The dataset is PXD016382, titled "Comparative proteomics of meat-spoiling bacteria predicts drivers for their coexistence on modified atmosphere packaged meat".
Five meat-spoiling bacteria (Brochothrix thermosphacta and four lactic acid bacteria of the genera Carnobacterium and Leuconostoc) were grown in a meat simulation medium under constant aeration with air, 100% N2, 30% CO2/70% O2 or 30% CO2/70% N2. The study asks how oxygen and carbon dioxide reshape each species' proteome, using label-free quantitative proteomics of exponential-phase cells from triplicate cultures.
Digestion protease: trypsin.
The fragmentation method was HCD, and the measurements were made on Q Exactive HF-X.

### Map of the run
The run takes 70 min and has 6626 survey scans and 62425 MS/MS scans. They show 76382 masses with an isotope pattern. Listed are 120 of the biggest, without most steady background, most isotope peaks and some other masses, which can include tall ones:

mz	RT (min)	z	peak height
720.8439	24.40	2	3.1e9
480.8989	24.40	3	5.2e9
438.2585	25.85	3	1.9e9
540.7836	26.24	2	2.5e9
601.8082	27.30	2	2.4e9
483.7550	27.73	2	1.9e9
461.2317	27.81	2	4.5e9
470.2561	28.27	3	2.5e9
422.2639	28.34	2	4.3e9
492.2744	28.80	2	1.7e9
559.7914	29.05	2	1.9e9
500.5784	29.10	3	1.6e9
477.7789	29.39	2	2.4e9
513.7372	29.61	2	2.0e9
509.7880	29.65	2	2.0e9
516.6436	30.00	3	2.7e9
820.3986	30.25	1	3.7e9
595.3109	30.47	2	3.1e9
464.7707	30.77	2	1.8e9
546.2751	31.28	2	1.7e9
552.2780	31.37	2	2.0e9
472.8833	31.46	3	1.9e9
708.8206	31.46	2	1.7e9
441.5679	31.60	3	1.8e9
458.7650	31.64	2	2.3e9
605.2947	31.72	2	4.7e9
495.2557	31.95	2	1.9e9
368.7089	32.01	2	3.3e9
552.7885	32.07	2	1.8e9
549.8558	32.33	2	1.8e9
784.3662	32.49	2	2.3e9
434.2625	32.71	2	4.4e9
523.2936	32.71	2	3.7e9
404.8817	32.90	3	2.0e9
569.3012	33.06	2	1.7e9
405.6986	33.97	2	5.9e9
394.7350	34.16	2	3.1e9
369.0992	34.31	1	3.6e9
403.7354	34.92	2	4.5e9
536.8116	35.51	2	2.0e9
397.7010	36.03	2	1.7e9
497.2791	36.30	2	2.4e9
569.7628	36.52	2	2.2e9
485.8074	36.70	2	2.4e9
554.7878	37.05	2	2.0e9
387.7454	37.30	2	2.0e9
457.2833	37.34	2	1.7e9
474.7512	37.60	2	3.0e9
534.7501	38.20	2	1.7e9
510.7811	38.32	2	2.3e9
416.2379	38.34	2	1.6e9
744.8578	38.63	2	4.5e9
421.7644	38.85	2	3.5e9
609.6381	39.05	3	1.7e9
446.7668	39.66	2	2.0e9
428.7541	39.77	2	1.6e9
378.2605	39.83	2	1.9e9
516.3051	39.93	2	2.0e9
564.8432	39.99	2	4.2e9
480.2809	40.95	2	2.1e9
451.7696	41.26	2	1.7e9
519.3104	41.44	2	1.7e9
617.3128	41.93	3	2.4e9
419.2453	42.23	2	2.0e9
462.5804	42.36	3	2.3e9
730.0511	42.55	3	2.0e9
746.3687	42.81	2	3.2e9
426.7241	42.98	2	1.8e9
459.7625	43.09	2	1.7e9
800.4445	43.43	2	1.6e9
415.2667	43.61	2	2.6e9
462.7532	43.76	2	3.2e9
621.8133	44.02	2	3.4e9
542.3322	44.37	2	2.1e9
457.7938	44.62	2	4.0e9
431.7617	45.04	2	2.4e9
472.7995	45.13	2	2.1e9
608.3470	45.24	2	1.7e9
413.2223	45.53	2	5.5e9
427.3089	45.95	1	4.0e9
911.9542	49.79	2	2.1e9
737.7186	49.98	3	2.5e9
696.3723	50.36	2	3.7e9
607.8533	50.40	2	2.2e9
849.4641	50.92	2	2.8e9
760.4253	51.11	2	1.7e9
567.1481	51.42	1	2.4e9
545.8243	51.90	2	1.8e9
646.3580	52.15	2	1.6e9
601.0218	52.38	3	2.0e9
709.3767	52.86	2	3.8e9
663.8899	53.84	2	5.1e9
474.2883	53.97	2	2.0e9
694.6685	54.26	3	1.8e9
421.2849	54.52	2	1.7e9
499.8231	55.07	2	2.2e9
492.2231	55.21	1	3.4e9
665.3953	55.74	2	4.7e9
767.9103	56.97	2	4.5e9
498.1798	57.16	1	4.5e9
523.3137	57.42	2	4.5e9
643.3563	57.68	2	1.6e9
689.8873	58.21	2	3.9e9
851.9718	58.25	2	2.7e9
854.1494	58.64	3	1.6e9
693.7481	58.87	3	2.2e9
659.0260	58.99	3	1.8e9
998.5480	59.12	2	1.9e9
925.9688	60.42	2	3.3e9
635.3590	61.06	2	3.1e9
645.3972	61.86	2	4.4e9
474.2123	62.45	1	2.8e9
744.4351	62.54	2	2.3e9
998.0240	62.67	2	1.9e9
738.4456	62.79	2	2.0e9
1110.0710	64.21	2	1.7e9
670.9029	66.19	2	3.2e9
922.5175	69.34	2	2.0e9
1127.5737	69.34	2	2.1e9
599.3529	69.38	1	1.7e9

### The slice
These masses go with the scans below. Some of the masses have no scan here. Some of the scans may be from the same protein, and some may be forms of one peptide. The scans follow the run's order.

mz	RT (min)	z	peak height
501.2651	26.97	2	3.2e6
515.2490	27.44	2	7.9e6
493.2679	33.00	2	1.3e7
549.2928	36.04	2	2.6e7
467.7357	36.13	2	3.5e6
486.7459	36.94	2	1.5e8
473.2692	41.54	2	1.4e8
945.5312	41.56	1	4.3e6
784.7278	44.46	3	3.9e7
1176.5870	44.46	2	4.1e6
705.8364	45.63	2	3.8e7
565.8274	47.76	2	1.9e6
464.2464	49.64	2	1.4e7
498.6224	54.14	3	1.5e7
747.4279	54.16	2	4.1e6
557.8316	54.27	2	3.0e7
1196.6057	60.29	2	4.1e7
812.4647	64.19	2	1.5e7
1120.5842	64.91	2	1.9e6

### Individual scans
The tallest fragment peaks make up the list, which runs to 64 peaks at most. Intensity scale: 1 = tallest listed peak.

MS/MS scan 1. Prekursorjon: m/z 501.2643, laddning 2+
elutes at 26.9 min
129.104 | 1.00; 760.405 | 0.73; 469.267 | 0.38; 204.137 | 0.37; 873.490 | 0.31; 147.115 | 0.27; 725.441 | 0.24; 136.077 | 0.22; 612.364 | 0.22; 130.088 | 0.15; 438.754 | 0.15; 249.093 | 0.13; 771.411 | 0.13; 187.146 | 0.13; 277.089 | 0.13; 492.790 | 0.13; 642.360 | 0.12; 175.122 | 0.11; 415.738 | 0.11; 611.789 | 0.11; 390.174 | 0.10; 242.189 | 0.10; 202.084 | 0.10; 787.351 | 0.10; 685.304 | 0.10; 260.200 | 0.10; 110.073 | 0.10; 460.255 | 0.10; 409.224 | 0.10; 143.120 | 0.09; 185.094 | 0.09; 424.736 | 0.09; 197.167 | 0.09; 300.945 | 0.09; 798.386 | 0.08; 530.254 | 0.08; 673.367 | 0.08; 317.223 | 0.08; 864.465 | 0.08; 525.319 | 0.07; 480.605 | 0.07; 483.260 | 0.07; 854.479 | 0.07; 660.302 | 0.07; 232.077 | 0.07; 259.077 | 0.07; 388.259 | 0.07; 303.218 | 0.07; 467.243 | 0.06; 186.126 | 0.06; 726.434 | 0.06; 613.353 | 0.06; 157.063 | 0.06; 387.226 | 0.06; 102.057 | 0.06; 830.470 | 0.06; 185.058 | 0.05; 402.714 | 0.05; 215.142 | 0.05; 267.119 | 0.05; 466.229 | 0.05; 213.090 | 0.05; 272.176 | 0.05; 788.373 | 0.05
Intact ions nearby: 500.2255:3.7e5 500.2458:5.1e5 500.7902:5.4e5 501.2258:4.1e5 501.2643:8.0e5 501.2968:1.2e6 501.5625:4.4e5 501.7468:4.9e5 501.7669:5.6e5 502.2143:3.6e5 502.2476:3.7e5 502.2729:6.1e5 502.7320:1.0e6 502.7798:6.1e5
Fragment annotation: 147.115 y1+, 204.137 y2+, 317.223 y3+, 388.259 y4+, 525.319 y5+, 612.364 y6+, 725.441 y7+, 854.479 y8+, 277.089 b2+, 390.174 b3+, 685.304 b6+, 798.386 b7+, 129.104 y1-H2O+, 130.088 y1-NH3+, 186.126 y2-H2O+, 213.090 b2-CH4SO+, 259.077 b2-H2O+, 249.093 a2+, 469.267 precursor-CH4SO++, 409.224 int(LSHA), 102.057 imm E, 110.073 imm H
Possible sequences:
- M[Oxidation]ELSHAIGK	99%
Likely co-fragmented peptide: KISGGVGVER, charge 2, m/z 501.30; its peaks: 175.122 y1+, 242.189 b2+, 460.255 y4+, 673.367 y7+, 760.405 y8+, 873.490 y9+

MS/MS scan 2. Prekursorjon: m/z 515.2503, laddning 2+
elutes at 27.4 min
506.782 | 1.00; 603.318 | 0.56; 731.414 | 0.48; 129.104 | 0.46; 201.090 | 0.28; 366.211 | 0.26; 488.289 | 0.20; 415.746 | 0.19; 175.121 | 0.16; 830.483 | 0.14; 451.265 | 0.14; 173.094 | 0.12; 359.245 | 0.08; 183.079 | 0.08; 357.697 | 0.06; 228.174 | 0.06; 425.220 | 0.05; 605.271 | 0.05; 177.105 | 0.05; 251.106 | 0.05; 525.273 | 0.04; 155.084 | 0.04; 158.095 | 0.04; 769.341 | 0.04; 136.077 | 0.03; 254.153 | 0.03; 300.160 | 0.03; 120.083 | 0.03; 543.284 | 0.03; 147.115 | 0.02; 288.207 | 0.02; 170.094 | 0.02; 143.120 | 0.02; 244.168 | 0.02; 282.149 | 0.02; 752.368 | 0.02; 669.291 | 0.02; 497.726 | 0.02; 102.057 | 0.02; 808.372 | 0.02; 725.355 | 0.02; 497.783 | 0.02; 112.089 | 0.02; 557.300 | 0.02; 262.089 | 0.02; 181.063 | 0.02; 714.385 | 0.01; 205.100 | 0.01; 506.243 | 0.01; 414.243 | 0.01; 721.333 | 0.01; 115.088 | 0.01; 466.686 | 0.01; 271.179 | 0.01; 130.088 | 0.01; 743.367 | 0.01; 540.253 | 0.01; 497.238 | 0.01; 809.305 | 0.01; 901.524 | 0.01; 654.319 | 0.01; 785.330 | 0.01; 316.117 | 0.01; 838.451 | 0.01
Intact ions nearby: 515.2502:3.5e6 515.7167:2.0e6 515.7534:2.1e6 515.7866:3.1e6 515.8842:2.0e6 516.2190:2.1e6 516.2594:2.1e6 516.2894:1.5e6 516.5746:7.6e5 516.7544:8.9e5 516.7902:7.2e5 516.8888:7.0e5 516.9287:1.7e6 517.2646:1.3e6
Fragment annotation: 175.121 y1+, 425.220 y3+, 540.253 y4+, 669.291 y5+, 205.100 b2+, 605.271 b5+, 158.095 y1-NH3+, 808.372 y6-NH3+, 177.105 a2+, 506.243 precursor-H2O++, 102.057 imm E, 112.089 imm R-NH3, 120.083 imm F, 136.077 imm Y
Possible sequences:
- GFREDYSR	90%

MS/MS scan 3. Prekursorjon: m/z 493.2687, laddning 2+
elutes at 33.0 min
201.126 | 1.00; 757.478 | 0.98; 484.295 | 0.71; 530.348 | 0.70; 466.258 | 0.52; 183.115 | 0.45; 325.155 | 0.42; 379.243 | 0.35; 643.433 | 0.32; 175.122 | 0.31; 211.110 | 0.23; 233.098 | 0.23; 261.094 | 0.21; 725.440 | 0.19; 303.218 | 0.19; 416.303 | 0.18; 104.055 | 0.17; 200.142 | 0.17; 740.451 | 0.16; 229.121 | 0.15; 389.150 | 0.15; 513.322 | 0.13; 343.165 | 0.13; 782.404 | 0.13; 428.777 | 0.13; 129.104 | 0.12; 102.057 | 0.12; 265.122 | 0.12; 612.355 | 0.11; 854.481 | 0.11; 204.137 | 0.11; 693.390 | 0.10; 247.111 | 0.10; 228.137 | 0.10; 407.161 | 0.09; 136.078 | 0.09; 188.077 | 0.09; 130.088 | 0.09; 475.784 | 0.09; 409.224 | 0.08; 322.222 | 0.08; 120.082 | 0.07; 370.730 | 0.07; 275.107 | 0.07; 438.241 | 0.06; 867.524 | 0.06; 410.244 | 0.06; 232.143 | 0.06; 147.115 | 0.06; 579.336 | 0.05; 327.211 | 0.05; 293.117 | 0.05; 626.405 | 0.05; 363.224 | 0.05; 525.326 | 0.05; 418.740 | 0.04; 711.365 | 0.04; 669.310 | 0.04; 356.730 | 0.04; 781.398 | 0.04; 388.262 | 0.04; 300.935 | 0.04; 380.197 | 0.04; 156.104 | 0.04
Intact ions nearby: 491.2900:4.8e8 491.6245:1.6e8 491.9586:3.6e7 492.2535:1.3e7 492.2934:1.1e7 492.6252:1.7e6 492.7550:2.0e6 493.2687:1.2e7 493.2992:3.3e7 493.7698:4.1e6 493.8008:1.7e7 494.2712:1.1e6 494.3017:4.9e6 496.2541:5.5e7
Relative to scan 1, the neutral mass is about 15.99 Da lighter. Recurring here: scan 1's y1+, y2+, y4+, y5+, y6+, y7+ and y8+. Moved by the same mass: that scan's b2+ to 261.094, b6+ to 669.310, b7+ to 782.404.
Fragment annotation: 147.115 y1+, 204.137 y2+, 388.262 y4+, 525.326 y5+, 612.355 y6+, 725.440 y7+, 363.224 y7++, 854.481 y8+, 261.094 b2+, 669.310 b6+, 782.404 b7+, 129.104 y1-H2O+, 130.088 y1-NH3+, 418.740 y8-H2O++, 233.098 a2+, 102.057 imm E, 104.055 imm M
Possible sequences:
- MELSHAIGK	90%
Likely co-fragmented peptide: EVNLNIKR, charge 2, m/z 493.30; its peaks: 175.122 y1+, 229.121 b2+, 303.218 y2+, 343.165 b3+, 416.303 y3+, 530.348 y4+, 643.433 y5+, 757.478 y6+

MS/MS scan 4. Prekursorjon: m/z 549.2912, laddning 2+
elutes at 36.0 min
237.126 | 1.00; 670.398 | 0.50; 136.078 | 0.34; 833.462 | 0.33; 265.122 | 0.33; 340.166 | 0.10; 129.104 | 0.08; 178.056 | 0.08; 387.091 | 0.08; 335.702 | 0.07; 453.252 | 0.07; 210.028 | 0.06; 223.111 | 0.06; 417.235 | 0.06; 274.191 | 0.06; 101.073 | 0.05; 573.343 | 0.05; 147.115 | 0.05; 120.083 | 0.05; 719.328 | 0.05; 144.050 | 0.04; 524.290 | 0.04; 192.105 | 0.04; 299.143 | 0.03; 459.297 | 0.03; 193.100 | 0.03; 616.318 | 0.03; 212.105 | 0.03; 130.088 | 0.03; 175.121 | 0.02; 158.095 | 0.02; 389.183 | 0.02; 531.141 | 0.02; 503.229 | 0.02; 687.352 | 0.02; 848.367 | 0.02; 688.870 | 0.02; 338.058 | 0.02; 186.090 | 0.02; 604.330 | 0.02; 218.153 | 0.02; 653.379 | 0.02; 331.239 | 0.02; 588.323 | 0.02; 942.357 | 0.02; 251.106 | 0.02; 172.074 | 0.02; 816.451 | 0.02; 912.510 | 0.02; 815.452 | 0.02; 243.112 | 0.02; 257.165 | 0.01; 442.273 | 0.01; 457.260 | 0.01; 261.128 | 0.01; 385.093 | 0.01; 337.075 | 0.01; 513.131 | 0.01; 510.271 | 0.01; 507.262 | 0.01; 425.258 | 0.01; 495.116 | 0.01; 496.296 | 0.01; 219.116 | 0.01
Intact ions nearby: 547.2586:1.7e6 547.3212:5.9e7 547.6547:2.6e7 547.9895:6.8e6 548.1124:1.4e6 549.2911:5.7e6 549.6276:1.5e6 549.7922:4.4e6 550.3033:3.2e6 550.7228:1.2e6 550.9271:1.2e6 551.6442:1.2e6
Fragment annotation: 147.115 y1+, 218.153 y2+, 331.239 y3+, 459.297 y4+, 573.343 y5+, 670.398 y6+, 335.702 y6++, 833.462 y7+, 417.235 y7++, 265.122 b2+, 129.104 y1-H2O+, 130.088 y1-NH3+, 442.273 y4-NH3+, 237.126 a2+, 212.105 int(PN), 243.112 int(NQ), 261.128 int(YP), 340.166 int(PNQ), 453.252 int(PNQL), 503.229 int(YPNQ), 524.290 int(PNQLA), 101.073 imm Q, 136.078 imm Y
Possible sequences:
- TYYPNQLAK	99%

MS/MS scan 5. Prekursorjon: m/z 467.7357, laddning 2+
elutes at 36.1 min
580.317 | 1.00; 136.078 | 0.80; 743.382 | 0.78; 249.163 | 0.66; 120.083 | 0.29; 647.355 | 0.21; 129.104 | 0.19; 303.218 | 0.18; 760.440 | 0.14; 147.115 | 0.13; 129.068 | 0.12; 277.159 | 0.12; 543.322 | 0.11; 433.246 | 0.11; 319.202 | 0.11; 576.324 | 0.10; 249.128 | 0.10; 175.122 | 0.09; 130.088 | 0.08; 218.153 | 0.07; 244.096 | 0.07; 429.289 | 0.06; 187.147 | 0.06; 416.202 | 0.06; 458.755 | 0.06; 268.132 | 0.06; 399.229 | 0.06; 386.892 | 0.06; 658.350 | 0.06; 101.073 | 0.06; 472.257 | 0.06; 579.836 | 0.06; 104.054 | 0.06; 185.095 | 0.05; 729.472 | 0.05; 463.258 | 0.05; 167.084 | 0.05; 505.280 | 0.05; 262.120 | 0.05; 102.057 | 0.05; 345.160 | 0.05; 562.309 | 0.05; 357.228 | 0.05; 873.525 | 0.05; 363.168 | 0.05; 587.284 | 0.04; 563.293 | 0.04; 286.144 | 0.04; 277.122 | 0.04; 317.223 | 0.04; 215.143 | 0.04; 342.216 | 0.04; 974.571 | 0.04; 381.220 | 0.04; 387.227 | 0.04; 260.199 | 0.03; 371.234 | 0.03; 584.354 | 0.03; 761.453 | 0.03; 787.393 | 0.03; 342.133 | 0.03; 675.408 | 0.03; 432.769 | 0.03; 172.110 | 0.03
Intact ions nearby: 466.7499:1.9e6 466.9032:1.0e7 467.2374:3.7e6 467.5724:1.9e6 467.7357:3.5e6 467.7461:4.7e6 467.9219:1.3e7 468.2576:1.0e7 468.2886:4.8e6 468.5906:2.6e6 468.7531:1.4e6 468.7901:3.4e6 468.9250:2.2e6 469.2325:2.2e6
Fragment annotation: 147.115 y1+, 317.223 y3+, 543.322 y5+, 658.350 y6+, 787.393 y7+, 277.122 b2+, 129.104 y1-H2O+, 130.088 y1-NH3+, 249.128 a2+, 102.057 imm E, 120.083 imm F
Possible sequences:
- FEDPEIGK	90%

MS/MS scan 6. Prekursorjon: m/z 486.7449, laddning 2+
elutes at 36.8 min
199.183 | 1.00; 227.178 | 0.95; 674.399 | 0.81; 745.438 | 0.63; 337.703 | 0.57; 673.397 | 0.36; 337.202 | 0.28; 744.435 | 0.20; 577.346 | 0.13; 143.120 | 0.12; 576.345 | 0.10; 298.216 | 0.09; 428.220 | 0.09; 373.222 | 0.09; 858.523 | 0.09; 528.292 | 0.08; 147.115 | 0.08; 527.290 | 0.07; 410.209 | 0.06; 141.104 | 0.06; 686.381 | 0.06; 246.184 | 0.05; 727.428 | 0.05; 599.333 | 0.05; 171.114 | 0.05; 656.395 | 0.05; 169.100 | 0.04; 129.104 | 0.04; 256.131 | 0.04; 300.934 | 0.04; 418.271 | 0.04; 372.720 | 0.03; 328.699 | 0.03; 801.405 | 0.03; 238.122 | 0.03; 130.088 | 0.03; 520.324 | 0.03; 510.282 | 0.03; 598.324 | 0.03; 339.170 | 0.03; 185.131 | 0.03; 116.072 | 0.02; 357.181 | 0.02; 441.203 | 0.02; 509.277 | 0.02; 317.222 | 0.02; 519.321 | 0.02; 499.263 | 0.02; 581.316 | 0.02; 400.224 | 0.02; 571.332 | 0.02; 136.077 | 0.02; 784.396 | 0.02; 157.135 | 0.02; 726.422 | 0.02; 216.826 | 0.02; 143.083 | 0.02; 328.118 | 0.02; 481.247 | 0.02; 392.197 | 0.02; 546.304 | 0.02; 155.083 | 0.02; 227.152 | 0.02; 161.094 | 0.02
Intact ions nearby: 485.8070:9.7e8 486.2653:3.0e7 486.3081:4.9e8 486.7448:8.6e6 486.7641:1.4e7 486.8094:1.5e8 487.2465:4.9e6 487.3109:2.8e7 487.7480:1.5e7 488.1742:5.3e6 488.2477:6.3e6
Fragment annotation: 147.115 y1+, 784.396 y6+, 130.088 y1-NH3+, 161.094 a2+, 136.077 imm Y
Possible sequences:
- STYETIMK	80%

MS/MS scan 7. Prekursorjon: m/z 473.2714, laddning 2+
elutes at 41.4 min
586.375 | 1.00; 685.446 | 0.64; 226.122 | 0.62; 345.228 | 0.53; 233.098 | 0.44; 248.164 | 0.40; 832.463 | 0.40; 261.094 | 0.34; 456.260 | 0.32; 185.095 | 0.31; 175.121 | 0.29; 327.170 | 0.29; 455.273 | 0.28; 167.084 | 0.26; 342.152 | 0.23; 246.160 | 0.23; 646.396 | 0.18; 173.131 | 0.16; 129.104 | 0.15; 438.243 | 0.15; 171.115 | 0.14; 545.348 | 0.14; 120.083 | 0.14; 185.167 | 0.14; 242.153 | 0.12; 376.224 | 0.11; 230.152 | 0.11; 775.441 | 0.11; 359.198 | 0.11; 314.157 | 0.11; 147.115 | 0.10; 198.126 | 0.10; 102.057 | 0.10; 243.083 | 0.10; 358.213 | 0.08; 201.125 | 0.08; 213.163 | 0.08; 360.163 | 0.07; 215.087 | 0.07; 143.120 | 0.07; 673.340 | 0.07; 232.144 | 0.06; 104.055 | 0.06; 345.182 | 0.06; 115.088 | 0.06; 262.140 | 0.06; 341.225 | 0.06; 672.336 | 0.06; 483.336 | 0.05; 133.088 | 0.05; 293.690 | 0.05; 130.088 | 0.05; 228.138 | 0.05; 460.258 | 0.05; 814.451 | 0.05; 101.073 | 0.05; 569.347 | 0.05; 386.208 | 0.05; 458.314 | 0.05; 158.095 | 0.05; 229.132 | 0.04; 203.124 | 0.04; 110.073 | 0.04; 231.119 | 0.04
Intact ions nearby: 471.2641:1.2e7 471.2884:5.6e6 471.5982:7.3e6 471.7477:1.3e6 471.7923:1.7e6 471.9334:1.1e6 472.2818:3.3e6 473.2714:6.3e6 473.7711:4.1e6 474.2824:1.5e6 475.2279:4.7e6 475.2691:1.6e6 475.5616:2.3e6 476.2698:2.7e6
Fragment annotation: 175.121 y1+, 246.160 y2+, 345.228 y3+, 586.375 y5+, 293.690 y5++, 685.446 y6+, 261.094 b2+, 360.163 b3+, 158.095 y1-NH3+, 229.132 y2-NH3+, 456.260 y4-NH3+, 569.347 y5-NH3+, 243.083 b2-H2O+, 342.152 b3-H2O+, 102.057 a1+, 233.098 a2+, 143.120 int(VA-CO), 171.115 int(VA), 185.167 int(VL-CO), 203.124 int(MV-CO), 213.163 int(VL), 228.138 int(QV), 231.119 int(MV), 242.153 int(LQ), 341.225 int(VLQ), 101.073 imm Q, 104.055 imm M
Possible sequences:
- EMVLQVAR	99%

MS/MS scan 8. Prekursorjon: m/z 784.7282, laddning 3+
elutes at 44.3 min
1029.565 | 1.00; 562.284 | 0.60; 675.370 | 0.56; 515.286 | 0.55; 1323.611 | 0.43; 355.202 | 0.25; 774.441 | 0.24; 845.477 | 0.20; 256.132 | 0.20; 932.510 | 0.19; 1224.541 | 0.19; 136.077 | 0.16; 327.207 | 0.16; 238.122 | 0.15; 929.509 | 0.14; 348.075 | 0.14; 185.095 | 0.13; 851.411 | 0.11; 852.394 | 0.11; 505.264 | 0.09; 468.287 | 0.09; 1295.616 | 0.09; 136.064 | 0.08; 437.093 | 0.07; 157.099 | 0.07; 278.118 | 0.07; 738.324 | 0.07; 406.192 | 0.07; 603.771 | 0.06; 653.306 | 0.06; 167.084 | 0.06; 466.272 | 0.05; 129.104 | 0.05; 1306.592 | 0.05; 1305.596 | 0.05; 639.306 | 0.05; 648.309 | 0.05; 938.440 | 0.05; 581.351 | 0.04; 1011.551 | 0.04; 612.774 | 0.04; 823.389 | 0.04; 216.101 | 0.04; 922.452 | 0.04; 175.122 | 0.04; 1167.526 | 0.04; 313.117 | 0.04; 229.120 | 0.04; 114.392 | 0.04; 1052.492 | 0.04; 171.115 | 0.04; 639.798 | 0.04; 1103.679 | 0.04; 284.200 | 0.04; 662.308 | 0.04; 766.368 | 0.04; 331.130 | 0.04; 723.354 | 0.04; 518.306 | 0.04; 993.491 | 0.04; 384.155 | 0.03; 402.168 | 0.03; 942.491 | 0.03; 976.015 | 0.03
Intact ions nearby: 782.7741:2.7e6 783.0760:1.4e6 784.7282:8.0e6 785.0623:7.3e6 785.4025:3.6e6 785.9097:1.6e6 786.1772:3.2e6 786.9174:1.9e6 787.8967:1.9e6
Fragment annotation: 175.122 y1+, 406.192 y3+, 505.264 y4+, 562.284 y5+, 675.370 y6+, 774.441 y7+, 845.477 y8+, 932.510 y9+, 1029.565 y10+, 515.286 y10++, 976.015 y20++, 216.101 b3+, 331.130 b4+, 402.168 b5+, 738.324 b9+, 851.411 b10+, 938.440 b11+, 1052.492 b12+, 1167.526 b13+, 1224.541 b14+, 612.774 b14++, 1323.611 b15+, 662.308 b15++, 1011.551 y10-H2O+, 313.117 b4-H2O+, 384.155 b5-H2O+, 603.771 b14-H2O++, 1305.596 b15-H2O+, 1306.592 b15-NH3+, 653.306 b15-H2O++, 1295.616 a15+, 129.104 int(GV-CO), 157.099 int(GV), 167.084 int(PS-H2O), 171.115 int(AV), 185.095 int(PS), 238.122 int(PSA-H2O), 256.132 int(PSA), 284.200 int(AVI), 355.202 int(VPSA), 468.287 int(PSAVI)
Possible sequences:
- GGTDAGAAHISNN[Deamidated]GVPSAVIGVC[Carbamidomethyl]AR	95%

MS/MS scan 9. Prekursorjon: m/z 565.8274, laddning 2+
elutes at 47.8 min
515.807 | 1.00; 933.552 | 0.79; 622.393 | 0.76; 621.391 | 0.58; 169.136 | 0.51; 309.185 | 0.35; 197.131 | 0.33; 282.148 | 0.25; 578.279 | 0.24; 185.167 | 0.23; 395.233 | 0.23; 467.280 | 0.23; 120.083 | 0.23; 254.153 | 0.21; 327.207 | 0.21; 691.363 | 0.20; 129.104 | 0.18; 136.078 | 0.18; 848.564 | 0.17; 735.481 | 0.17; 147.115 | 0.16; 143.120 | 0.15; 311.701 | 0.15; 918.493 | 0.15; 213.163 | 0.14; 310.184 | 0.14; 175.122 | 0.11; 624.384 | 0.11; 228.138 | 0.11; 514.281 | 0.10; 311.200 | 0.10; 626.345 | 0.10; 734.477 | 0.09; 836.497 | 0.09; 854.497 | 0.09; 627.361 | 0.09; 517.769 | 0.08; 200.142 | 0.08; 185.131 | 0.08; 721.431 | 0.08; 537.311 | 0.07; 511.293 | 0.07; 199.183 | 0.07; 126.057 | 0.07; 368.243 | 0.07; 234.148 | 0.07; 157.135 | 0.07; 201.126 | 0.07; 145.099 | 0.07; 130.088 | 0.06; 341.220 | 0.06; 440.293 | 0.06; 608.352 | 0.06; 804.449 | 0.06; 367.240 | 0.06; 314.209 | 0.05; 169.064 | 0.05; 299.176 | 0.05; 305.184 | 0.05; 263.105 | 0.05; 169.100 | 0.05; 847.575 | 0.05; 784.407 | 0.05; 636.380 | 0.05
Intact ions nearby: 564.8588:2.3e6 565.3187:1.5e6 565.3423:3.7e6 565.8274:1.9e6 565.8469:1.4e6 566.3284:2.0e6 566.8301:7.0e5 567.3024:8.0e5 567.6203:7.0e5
Fragment annotation: 175.122 y1+, 578.279 y5+, 691.363 y6+, 804.449 y7+, 918.493 y8+, 213.163 b2+, 327.207 b3+, 440.293 b4+, 514.281 y5-CH4SO+, 627.361 y6-CH4SO+, 854.497 y8-CH4SO+, 310.184 b3-NH3+, 185.167 a2+
Possible sequences:
- VLNLLGM[Oxidation]AQR	90%
Likely co-fragmented peptide: VPPSLVNIYK, charge 2, m/z 565.34; its peaks: 147.115 y1+, 197.131 b2+, 537.311 y4+, 636.380 y5+, 836.497 y7+, 933.552 y8+

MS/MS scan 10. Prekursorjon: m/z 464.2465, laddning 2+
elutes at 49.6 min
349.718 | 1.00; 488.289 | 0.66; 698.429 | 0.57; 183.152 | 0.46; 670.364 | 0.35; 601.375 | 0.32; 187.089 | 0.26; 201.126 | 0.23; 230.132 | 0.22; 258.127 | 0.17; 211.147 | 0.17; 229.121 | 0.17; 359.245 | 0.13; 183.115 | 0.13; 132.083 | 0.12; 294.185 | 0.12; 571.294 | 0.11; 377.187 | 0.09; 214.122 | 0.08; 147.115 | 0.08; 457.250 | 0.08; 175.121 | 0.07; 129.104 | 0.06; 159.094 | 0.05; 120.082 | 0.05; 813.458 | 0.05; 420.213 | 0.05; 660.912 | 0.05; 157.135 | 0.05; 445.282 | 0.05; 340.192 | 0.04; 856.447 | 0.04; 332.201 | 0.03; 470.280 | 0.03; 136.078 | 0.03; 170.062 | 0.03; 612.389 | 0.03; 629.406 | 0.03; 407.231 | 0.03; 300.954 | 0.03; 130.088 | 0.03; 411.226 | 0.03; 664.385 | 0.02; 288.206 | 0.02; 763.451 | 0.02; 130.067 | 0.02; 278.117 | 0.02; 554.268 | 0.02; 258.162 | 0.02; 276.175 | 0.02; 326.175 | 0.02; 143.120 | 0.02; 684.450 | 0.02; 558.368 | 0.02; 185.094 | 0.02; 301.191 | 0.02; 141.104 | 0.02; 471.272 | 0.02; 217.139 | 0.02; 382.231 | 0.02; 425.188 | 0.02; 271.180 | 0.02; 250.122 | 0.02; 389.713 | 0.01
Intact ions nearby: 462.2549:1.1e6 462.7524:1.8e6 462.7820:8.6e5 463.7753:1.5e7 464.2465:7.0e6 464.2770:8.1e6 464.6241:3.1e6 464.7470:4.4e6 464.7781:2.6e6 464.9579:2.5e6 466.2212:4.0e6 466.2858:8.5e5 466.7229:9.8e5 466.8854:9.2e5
Fragment annotation: 147.115 y1+, 294.185 y2+, 457.250 y3+, 571.294 y4+, 670.364 y5+, 856.447 y6+, 258.127 b2+, 129.104 y1-H2O+, 130.088 y1-NH3+, 276.175 y2-H2O+, 554.268 y4-NH3+, 420.213 y6-NH3++, 230.132 a2+, 377.187 int(VNY), 425.188 int(NYF), 120.082 imm F, 136.078 imm Y, 159.094 imm W
Possible sequences:
- AWVNYFK	99%
Likely co-fragmented peptide: LDPIEALR, charge 2, m/z 463.78; its peaks: 175.121 y1+, 229.121 b2+, 288.206 y2+, 326.175 b3+, 359.245 y3+, 488.289 y4+, 601.375 y5+, 698.429 y6+, 813.458 y7+

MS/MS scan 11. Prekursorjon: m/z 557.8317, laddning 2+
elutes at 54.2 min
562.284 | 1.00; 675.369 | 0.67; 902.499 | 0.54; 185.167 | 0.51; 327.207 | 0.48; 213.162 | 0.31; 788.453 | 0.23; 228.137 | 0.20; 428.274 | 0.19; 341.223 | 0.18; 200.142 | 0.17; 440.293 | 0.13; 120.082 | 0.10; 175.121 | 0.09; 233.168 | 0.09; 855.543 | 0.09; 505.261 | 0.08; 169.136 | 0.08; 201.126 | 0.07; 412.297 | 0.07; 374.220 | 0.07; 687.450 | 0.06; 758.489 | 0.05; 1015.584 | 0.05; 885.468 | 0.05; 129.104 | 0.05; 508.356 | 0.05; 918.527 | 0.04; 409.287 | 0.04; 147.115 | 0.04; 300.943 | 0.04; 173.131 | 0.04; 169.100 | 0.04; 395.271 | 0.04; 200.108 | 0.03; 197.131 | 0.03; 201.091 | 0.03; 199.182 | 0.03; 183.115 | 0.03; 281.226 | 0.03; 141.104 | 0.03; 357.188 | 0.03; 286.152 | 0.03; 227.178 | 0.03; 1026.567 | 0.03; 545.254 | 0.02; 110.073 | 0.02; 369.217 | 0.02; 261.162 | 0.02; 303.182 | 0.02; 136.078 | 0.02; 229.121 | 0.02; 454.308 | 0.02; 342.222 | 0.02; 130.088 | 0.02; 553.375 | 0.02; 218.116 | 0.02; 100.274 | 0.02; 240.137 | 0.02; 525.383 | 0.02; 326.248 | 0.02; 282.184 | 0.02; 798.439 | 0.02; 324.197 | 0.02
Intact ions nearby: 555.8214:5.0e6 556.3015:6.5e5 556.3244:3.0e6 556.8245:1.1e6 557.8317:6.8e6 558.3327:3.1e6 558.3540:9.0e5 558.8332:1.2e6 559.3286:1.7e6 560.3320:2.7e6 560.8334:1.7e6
Compared with scan 9, the neutral mass is about 15.99 Da lighter. Recurring here: that scan's b2+, b3+, b4+ and y1+. Shifted by that mass: scan 9's y5+ to 562.284, y6+ to 675.369, y7+ to 788.453, y8+ to 902.499.
Fragment annotation: 175.121 y1+, 303.182 y2+, 374.220 y3+, 505.261 y4+, 562.284 y5+, 675.369 y6+, 788.453 y7+, 902.499 y8+, 1015.584 y9+, 213.162 b2+, 327.207 b3+, 440.293 b4+, 553.375 b5+, 286.152 y2-NH3+, 357.188 y3-NH3+, 545.254 y5-NH3+, 885.468 y8-NH3+, 185.167 a2+, 412.297 a4+, 525.383 a5+, 199.182 int(LL-CO), 200.142 int(LN-CO), 227.178 int(LL), 228.137 int(LN), 341.223 int(LNL), 454.308 int(LNLL)
Possible sequences:
- VLNLLGMAQR	99%

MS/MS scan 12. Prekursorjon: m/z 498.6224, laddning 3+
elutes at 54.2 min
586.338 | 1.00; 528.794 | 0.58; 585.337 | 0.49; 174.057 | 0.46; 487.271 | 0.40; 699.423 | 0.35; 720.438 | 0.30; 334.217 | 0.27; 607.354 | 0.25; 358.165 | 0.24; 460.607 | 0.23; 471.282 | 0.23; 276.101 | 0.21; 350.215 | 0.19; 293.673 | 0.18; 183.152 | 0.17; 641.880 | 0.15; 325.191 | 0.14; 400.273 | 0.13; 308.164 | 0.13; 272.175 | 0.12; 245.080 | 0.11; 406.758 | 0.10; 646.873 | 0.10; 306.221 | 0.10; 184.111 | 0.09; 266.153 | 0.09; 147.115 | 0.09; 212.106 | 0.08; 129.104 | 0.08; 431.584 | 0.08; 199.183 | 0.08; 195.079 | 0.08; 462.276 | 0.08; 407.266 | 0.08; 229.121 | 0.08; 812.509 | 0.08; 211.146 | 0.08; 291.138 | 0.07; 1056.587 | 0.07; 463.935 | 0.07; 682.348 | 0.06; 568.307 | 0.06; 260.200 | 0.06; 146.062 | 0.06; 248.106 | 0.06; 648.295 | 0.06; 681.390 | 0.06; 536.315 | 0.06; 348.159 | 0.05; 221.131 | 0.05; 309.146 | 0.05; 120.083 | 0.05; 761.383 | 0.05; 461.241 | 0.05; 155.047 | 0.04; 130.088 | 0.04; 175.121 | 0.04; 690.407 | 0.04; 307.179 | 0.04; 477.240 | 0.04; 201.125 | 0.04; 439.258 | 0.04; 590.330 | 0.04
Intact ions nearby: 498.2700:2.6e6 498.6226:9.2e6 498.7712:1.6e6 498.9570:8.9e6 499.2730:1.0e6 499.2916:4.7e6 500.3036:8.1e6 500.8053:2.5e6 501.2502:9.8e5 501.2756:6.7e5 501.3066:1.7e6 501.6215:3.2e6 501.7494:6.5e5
Fragment annotation: 175.121 y1+, 272.175 y2+, 400.273 y3+, 586.338 y5+, 293.673 y5++, 699.423 y6+, 350.215 y6++, 812.509 y7+, 406.758 y7++, 471.282 y8++, 1056.587 y9+, 528.794 y9++, 585.337 y10++, 641.880 y11++, 690.407 y12++, 460.607 y12+++, 212.106 b2+, 325.191 b3+, 682.348 b6+, 462.276 y8-H2O++, 195.079 b2-NH3+, 307.179 b3-H2O+, 308.164 b3-NH3+, 184.111 a2+, 183.152 int(PI-CO), 201.125 int(LD-CO), 211.146 int(PI), 229.121 int(LD), 245.080 int(DE), 358.165 int(LDE), 439.258 int(PILD), 568.307 int(PILDE), 681.390 int(PILDEL)
Possible sequences:
- NPILDELIGEKPR	99%

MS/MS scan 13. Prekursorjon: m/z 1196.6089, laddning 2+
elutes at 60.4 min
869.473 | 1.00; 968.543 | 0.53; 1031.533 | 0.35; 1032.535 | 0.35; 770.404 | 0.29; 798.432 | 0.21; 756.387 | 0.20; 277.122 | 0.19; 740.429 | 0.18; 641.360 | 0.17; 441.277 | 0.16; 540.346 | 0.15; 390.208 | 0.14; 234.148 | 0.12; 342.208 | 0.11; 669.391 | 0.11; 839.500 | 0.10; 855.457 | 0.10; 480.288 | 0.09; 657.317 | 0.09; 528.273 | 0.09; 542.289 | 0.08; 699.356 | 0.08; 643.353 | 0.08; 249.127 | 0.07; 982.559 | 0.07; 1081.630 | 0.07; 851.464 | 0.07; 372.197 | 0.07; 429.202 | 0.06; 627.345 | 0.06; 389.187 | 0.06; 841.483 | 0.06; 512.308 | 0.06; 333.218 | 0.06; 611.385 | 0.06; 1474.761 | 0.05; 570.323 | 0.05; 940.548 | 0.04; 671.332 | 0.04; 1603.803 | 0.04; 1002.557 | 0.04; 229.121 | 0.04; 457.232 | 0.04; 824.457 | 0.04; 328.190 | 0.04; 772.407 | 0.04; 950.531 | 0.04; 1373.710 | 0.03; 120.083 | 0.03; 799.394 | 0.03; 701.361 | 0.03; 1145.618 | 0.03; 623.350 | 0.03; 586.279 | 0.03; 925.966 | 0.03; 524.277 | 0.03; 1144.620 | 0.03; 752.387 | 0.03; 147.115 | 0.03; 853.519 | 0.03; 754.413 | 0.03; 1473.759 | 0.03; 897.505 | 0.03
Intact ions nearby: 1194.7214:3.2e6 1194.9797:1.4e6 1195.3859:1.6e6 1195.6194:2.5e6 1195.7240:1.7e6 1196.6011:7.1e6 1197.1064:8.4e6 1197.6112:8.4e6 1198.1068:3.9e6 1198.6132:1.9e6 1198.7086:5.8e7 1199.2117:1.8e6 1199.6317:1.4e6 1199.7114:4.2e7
Fragment annotation: 147.115 y1+, 234.148 y2+, 333.218 y3+, 480.288 y4+, 643.353 y5+, 1031.533 y8+, 1144.620 y9+, 1473.759 y12+, 277.122 b2+, 390.208 b3+, 372.197 b3-H2O+, 701.361 b6-H2O+, 249.127 a2+, 120.083 imm F, 1032.535 y8+ isotope, 1145.618 y9+ isotope
Possible sequences:
- EFLLDTAETNNIPYQYFVSK	99%

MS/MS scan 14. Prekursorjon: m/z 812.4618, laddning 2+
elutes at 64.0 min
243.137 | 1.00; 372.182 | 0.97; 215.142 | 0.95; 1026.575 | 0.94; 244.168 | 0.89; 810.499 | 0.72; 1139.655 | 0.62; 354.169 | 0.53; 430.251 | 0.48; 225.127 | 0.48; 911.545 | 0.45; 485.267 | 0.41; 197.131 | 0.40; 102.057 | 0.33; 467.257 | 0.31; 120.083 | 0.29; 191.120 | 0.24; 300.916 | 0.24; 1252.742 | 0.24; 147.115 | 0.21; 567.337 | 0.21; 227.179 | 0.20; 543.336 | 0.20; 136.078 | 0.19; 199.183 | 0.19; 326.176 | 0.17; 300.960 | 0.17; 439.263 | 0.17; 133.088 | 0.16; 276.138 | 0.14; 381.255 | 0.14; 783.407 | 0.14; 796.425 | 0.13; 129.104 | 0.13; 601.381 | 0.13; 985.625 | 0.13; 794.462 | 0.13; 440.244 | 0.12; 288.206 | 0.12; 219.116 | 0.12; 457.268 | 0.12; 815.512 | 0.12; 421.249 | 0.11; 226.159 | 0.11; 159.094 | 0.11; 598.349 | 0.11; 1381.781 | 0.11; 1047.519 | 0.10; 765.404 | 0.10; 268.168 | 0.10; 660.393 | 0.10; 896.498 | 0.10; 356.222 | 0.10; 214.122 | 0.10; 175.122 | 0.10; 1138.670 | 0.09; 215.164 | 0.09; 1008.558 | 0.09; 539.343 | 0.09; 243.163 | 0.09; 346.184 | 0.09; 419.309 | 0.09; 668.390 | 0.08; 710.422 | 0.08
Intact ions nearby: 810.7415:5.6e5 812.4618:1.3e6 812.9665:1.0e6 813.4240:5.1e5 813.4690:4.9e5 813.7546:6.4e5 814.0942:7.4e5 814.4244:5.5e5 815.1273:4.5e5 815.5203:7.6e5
Fragment annotation: 147.115 y1+, 244.168 y2+, 430.251 y3+, 543.336 y4+, 810.499 y7+, 911.545 y8+, 1026.575 y9+, 1139.655 y10+, 1252.742 y11+, 1381.781 y12+, 243.137 b2+, 372.182 b3+, 485.267 b4+, 598.349 b5+, 129.104 y1-H2O+, 226.159 y2-H2O+, 1008.558 y9-H2O+, 225.127 b2-H2O+, 354.169 b3-H2O+, 467.257 b4-H2O+, 796.425 b7-H2O+, 102.057 a1+, 215.142 a2+, 199.183 int(LL-CO), 227.179 int(LL), 268.168 int(PGI), 356.222 int(LEL), 381.255 int(PGIL), 567.337 int(PGILW), 159.094 imm W
Possible sequences:
- ELELLDTPGILWPK	99%

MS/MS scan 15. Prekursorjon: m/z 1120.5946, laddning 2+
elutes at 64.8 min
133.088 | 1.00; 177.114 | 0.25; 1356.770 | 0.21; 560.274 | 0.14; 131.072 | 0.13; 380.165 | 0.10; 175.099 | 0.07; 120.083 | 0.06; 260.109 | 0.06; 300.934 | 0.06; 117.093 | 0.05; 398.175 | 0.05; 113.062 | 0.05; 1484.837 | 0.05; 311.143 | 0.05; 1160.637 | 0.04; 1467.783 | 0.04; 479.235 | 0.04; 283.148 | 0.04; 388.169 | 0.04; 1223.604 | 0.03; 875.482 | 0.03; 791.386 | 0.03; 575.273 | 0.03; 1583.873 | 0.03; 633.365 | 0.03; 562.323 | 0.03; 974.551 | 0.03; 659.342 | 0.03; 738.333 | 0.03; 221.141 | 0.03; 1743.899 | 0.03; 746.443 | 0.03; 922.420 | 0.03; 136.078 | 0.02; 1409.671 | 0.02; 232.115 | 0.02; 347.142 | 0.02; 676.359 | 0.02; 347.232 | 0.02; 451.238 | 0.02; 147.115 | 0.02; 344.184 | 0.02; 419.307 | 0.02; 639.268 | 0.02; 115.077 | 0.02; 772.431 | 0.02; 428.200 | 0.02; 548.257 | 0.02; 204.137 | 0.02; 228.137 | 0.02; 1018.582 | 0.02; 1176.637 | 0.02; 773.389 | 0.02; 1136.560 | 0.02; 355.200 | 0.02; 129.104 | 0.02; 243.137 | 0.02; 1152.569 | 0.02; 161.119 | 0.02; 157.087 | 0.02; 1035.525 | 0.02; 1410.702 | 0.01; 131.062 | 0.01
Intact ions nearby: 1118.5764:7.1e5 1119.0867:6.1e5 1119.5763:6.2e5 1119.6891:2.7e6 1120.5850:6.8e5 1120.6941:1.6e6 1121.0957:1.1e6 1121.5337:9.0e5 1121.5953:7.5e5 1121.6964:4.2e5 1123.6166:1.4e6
Fragment annotation: -
Possible sequences: no peptide assigned

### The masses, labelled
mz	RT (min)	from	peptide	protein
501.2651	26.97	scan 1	M[Oxidation]ELSHAIGK	YlxQ-related RNA-binding protein (A0AAW9K422)
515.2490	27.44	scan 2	GFREDYSR	ylqF
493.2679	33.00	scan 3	MELSHAIGK	YlxQ-related RNA-binding protein (A0AAW9K422)
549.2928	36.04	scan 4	TYYPNQLAK	ylqF
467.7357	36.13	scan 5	FEDPEIGK	ylqF
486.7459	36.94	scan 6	STYETIMK (uncertain)	pepA, if the peptide is right
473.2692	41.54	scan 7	EMVLQVAR	pepA
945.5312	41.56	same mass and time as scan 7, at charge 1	EMVLQVAR	pepA
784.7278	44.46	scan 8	GGTDAGAAHISNN[Deamidated]GVPSAVIGVC[Carbamidomethyl]AR	pepA
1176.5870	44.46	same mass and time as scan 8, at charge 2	GGTDAGAAHISNN[Deamidated]GVPSAVIGVC[Carbamidomethyl]AR	pepA
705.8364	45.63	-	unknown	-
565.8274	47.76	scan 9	VLNLLGM[Oxidation]AQR	YlxQ-related RNA-binding protein (A0AAW9K422)
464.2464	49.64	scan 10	AWVNYFK	ylqF
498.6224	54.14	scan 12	NPILDELIGEKPR	ylqF
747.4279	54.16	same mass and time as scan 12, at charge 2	NPILDELIGEKPR	ylqF
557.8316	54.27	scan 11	VLNLLGMAQR	YlxQ-related RNA-binding protein (A0AAW9K422)
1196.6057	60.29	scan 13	EFLLDTAETNNIPYQYFVSK	pepA
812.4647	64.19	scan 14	ELELLDTPGILWPK	ylqF
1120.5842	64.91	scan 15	unknown	-

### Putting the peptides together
- Scans 1, 3, 9 and 11: 2 peptides of YlxQ-related RNA-binding protein (RAK27_05615, A0AAW9K422). These scans cover residues 7-16 and 71-79 of its 101 residues.
- Scans 2, 4, 5, 10, 12 and 14: 6 peptides of Ribosome biogenesis GTPase A (ylqF, A0AAW9JY83). These scans cover residues 41-53, 70-76, 166-187, 215-223 and 248-255 of its 289 residues.
- Scans 7, 8 and 13: 3 peptides of Glutamyl aminopeptidase (pepA, A0AAW9KAD4). These scans cover residues 275-319 and 338-345 of its 359 residues. Scan 6 may belong here too.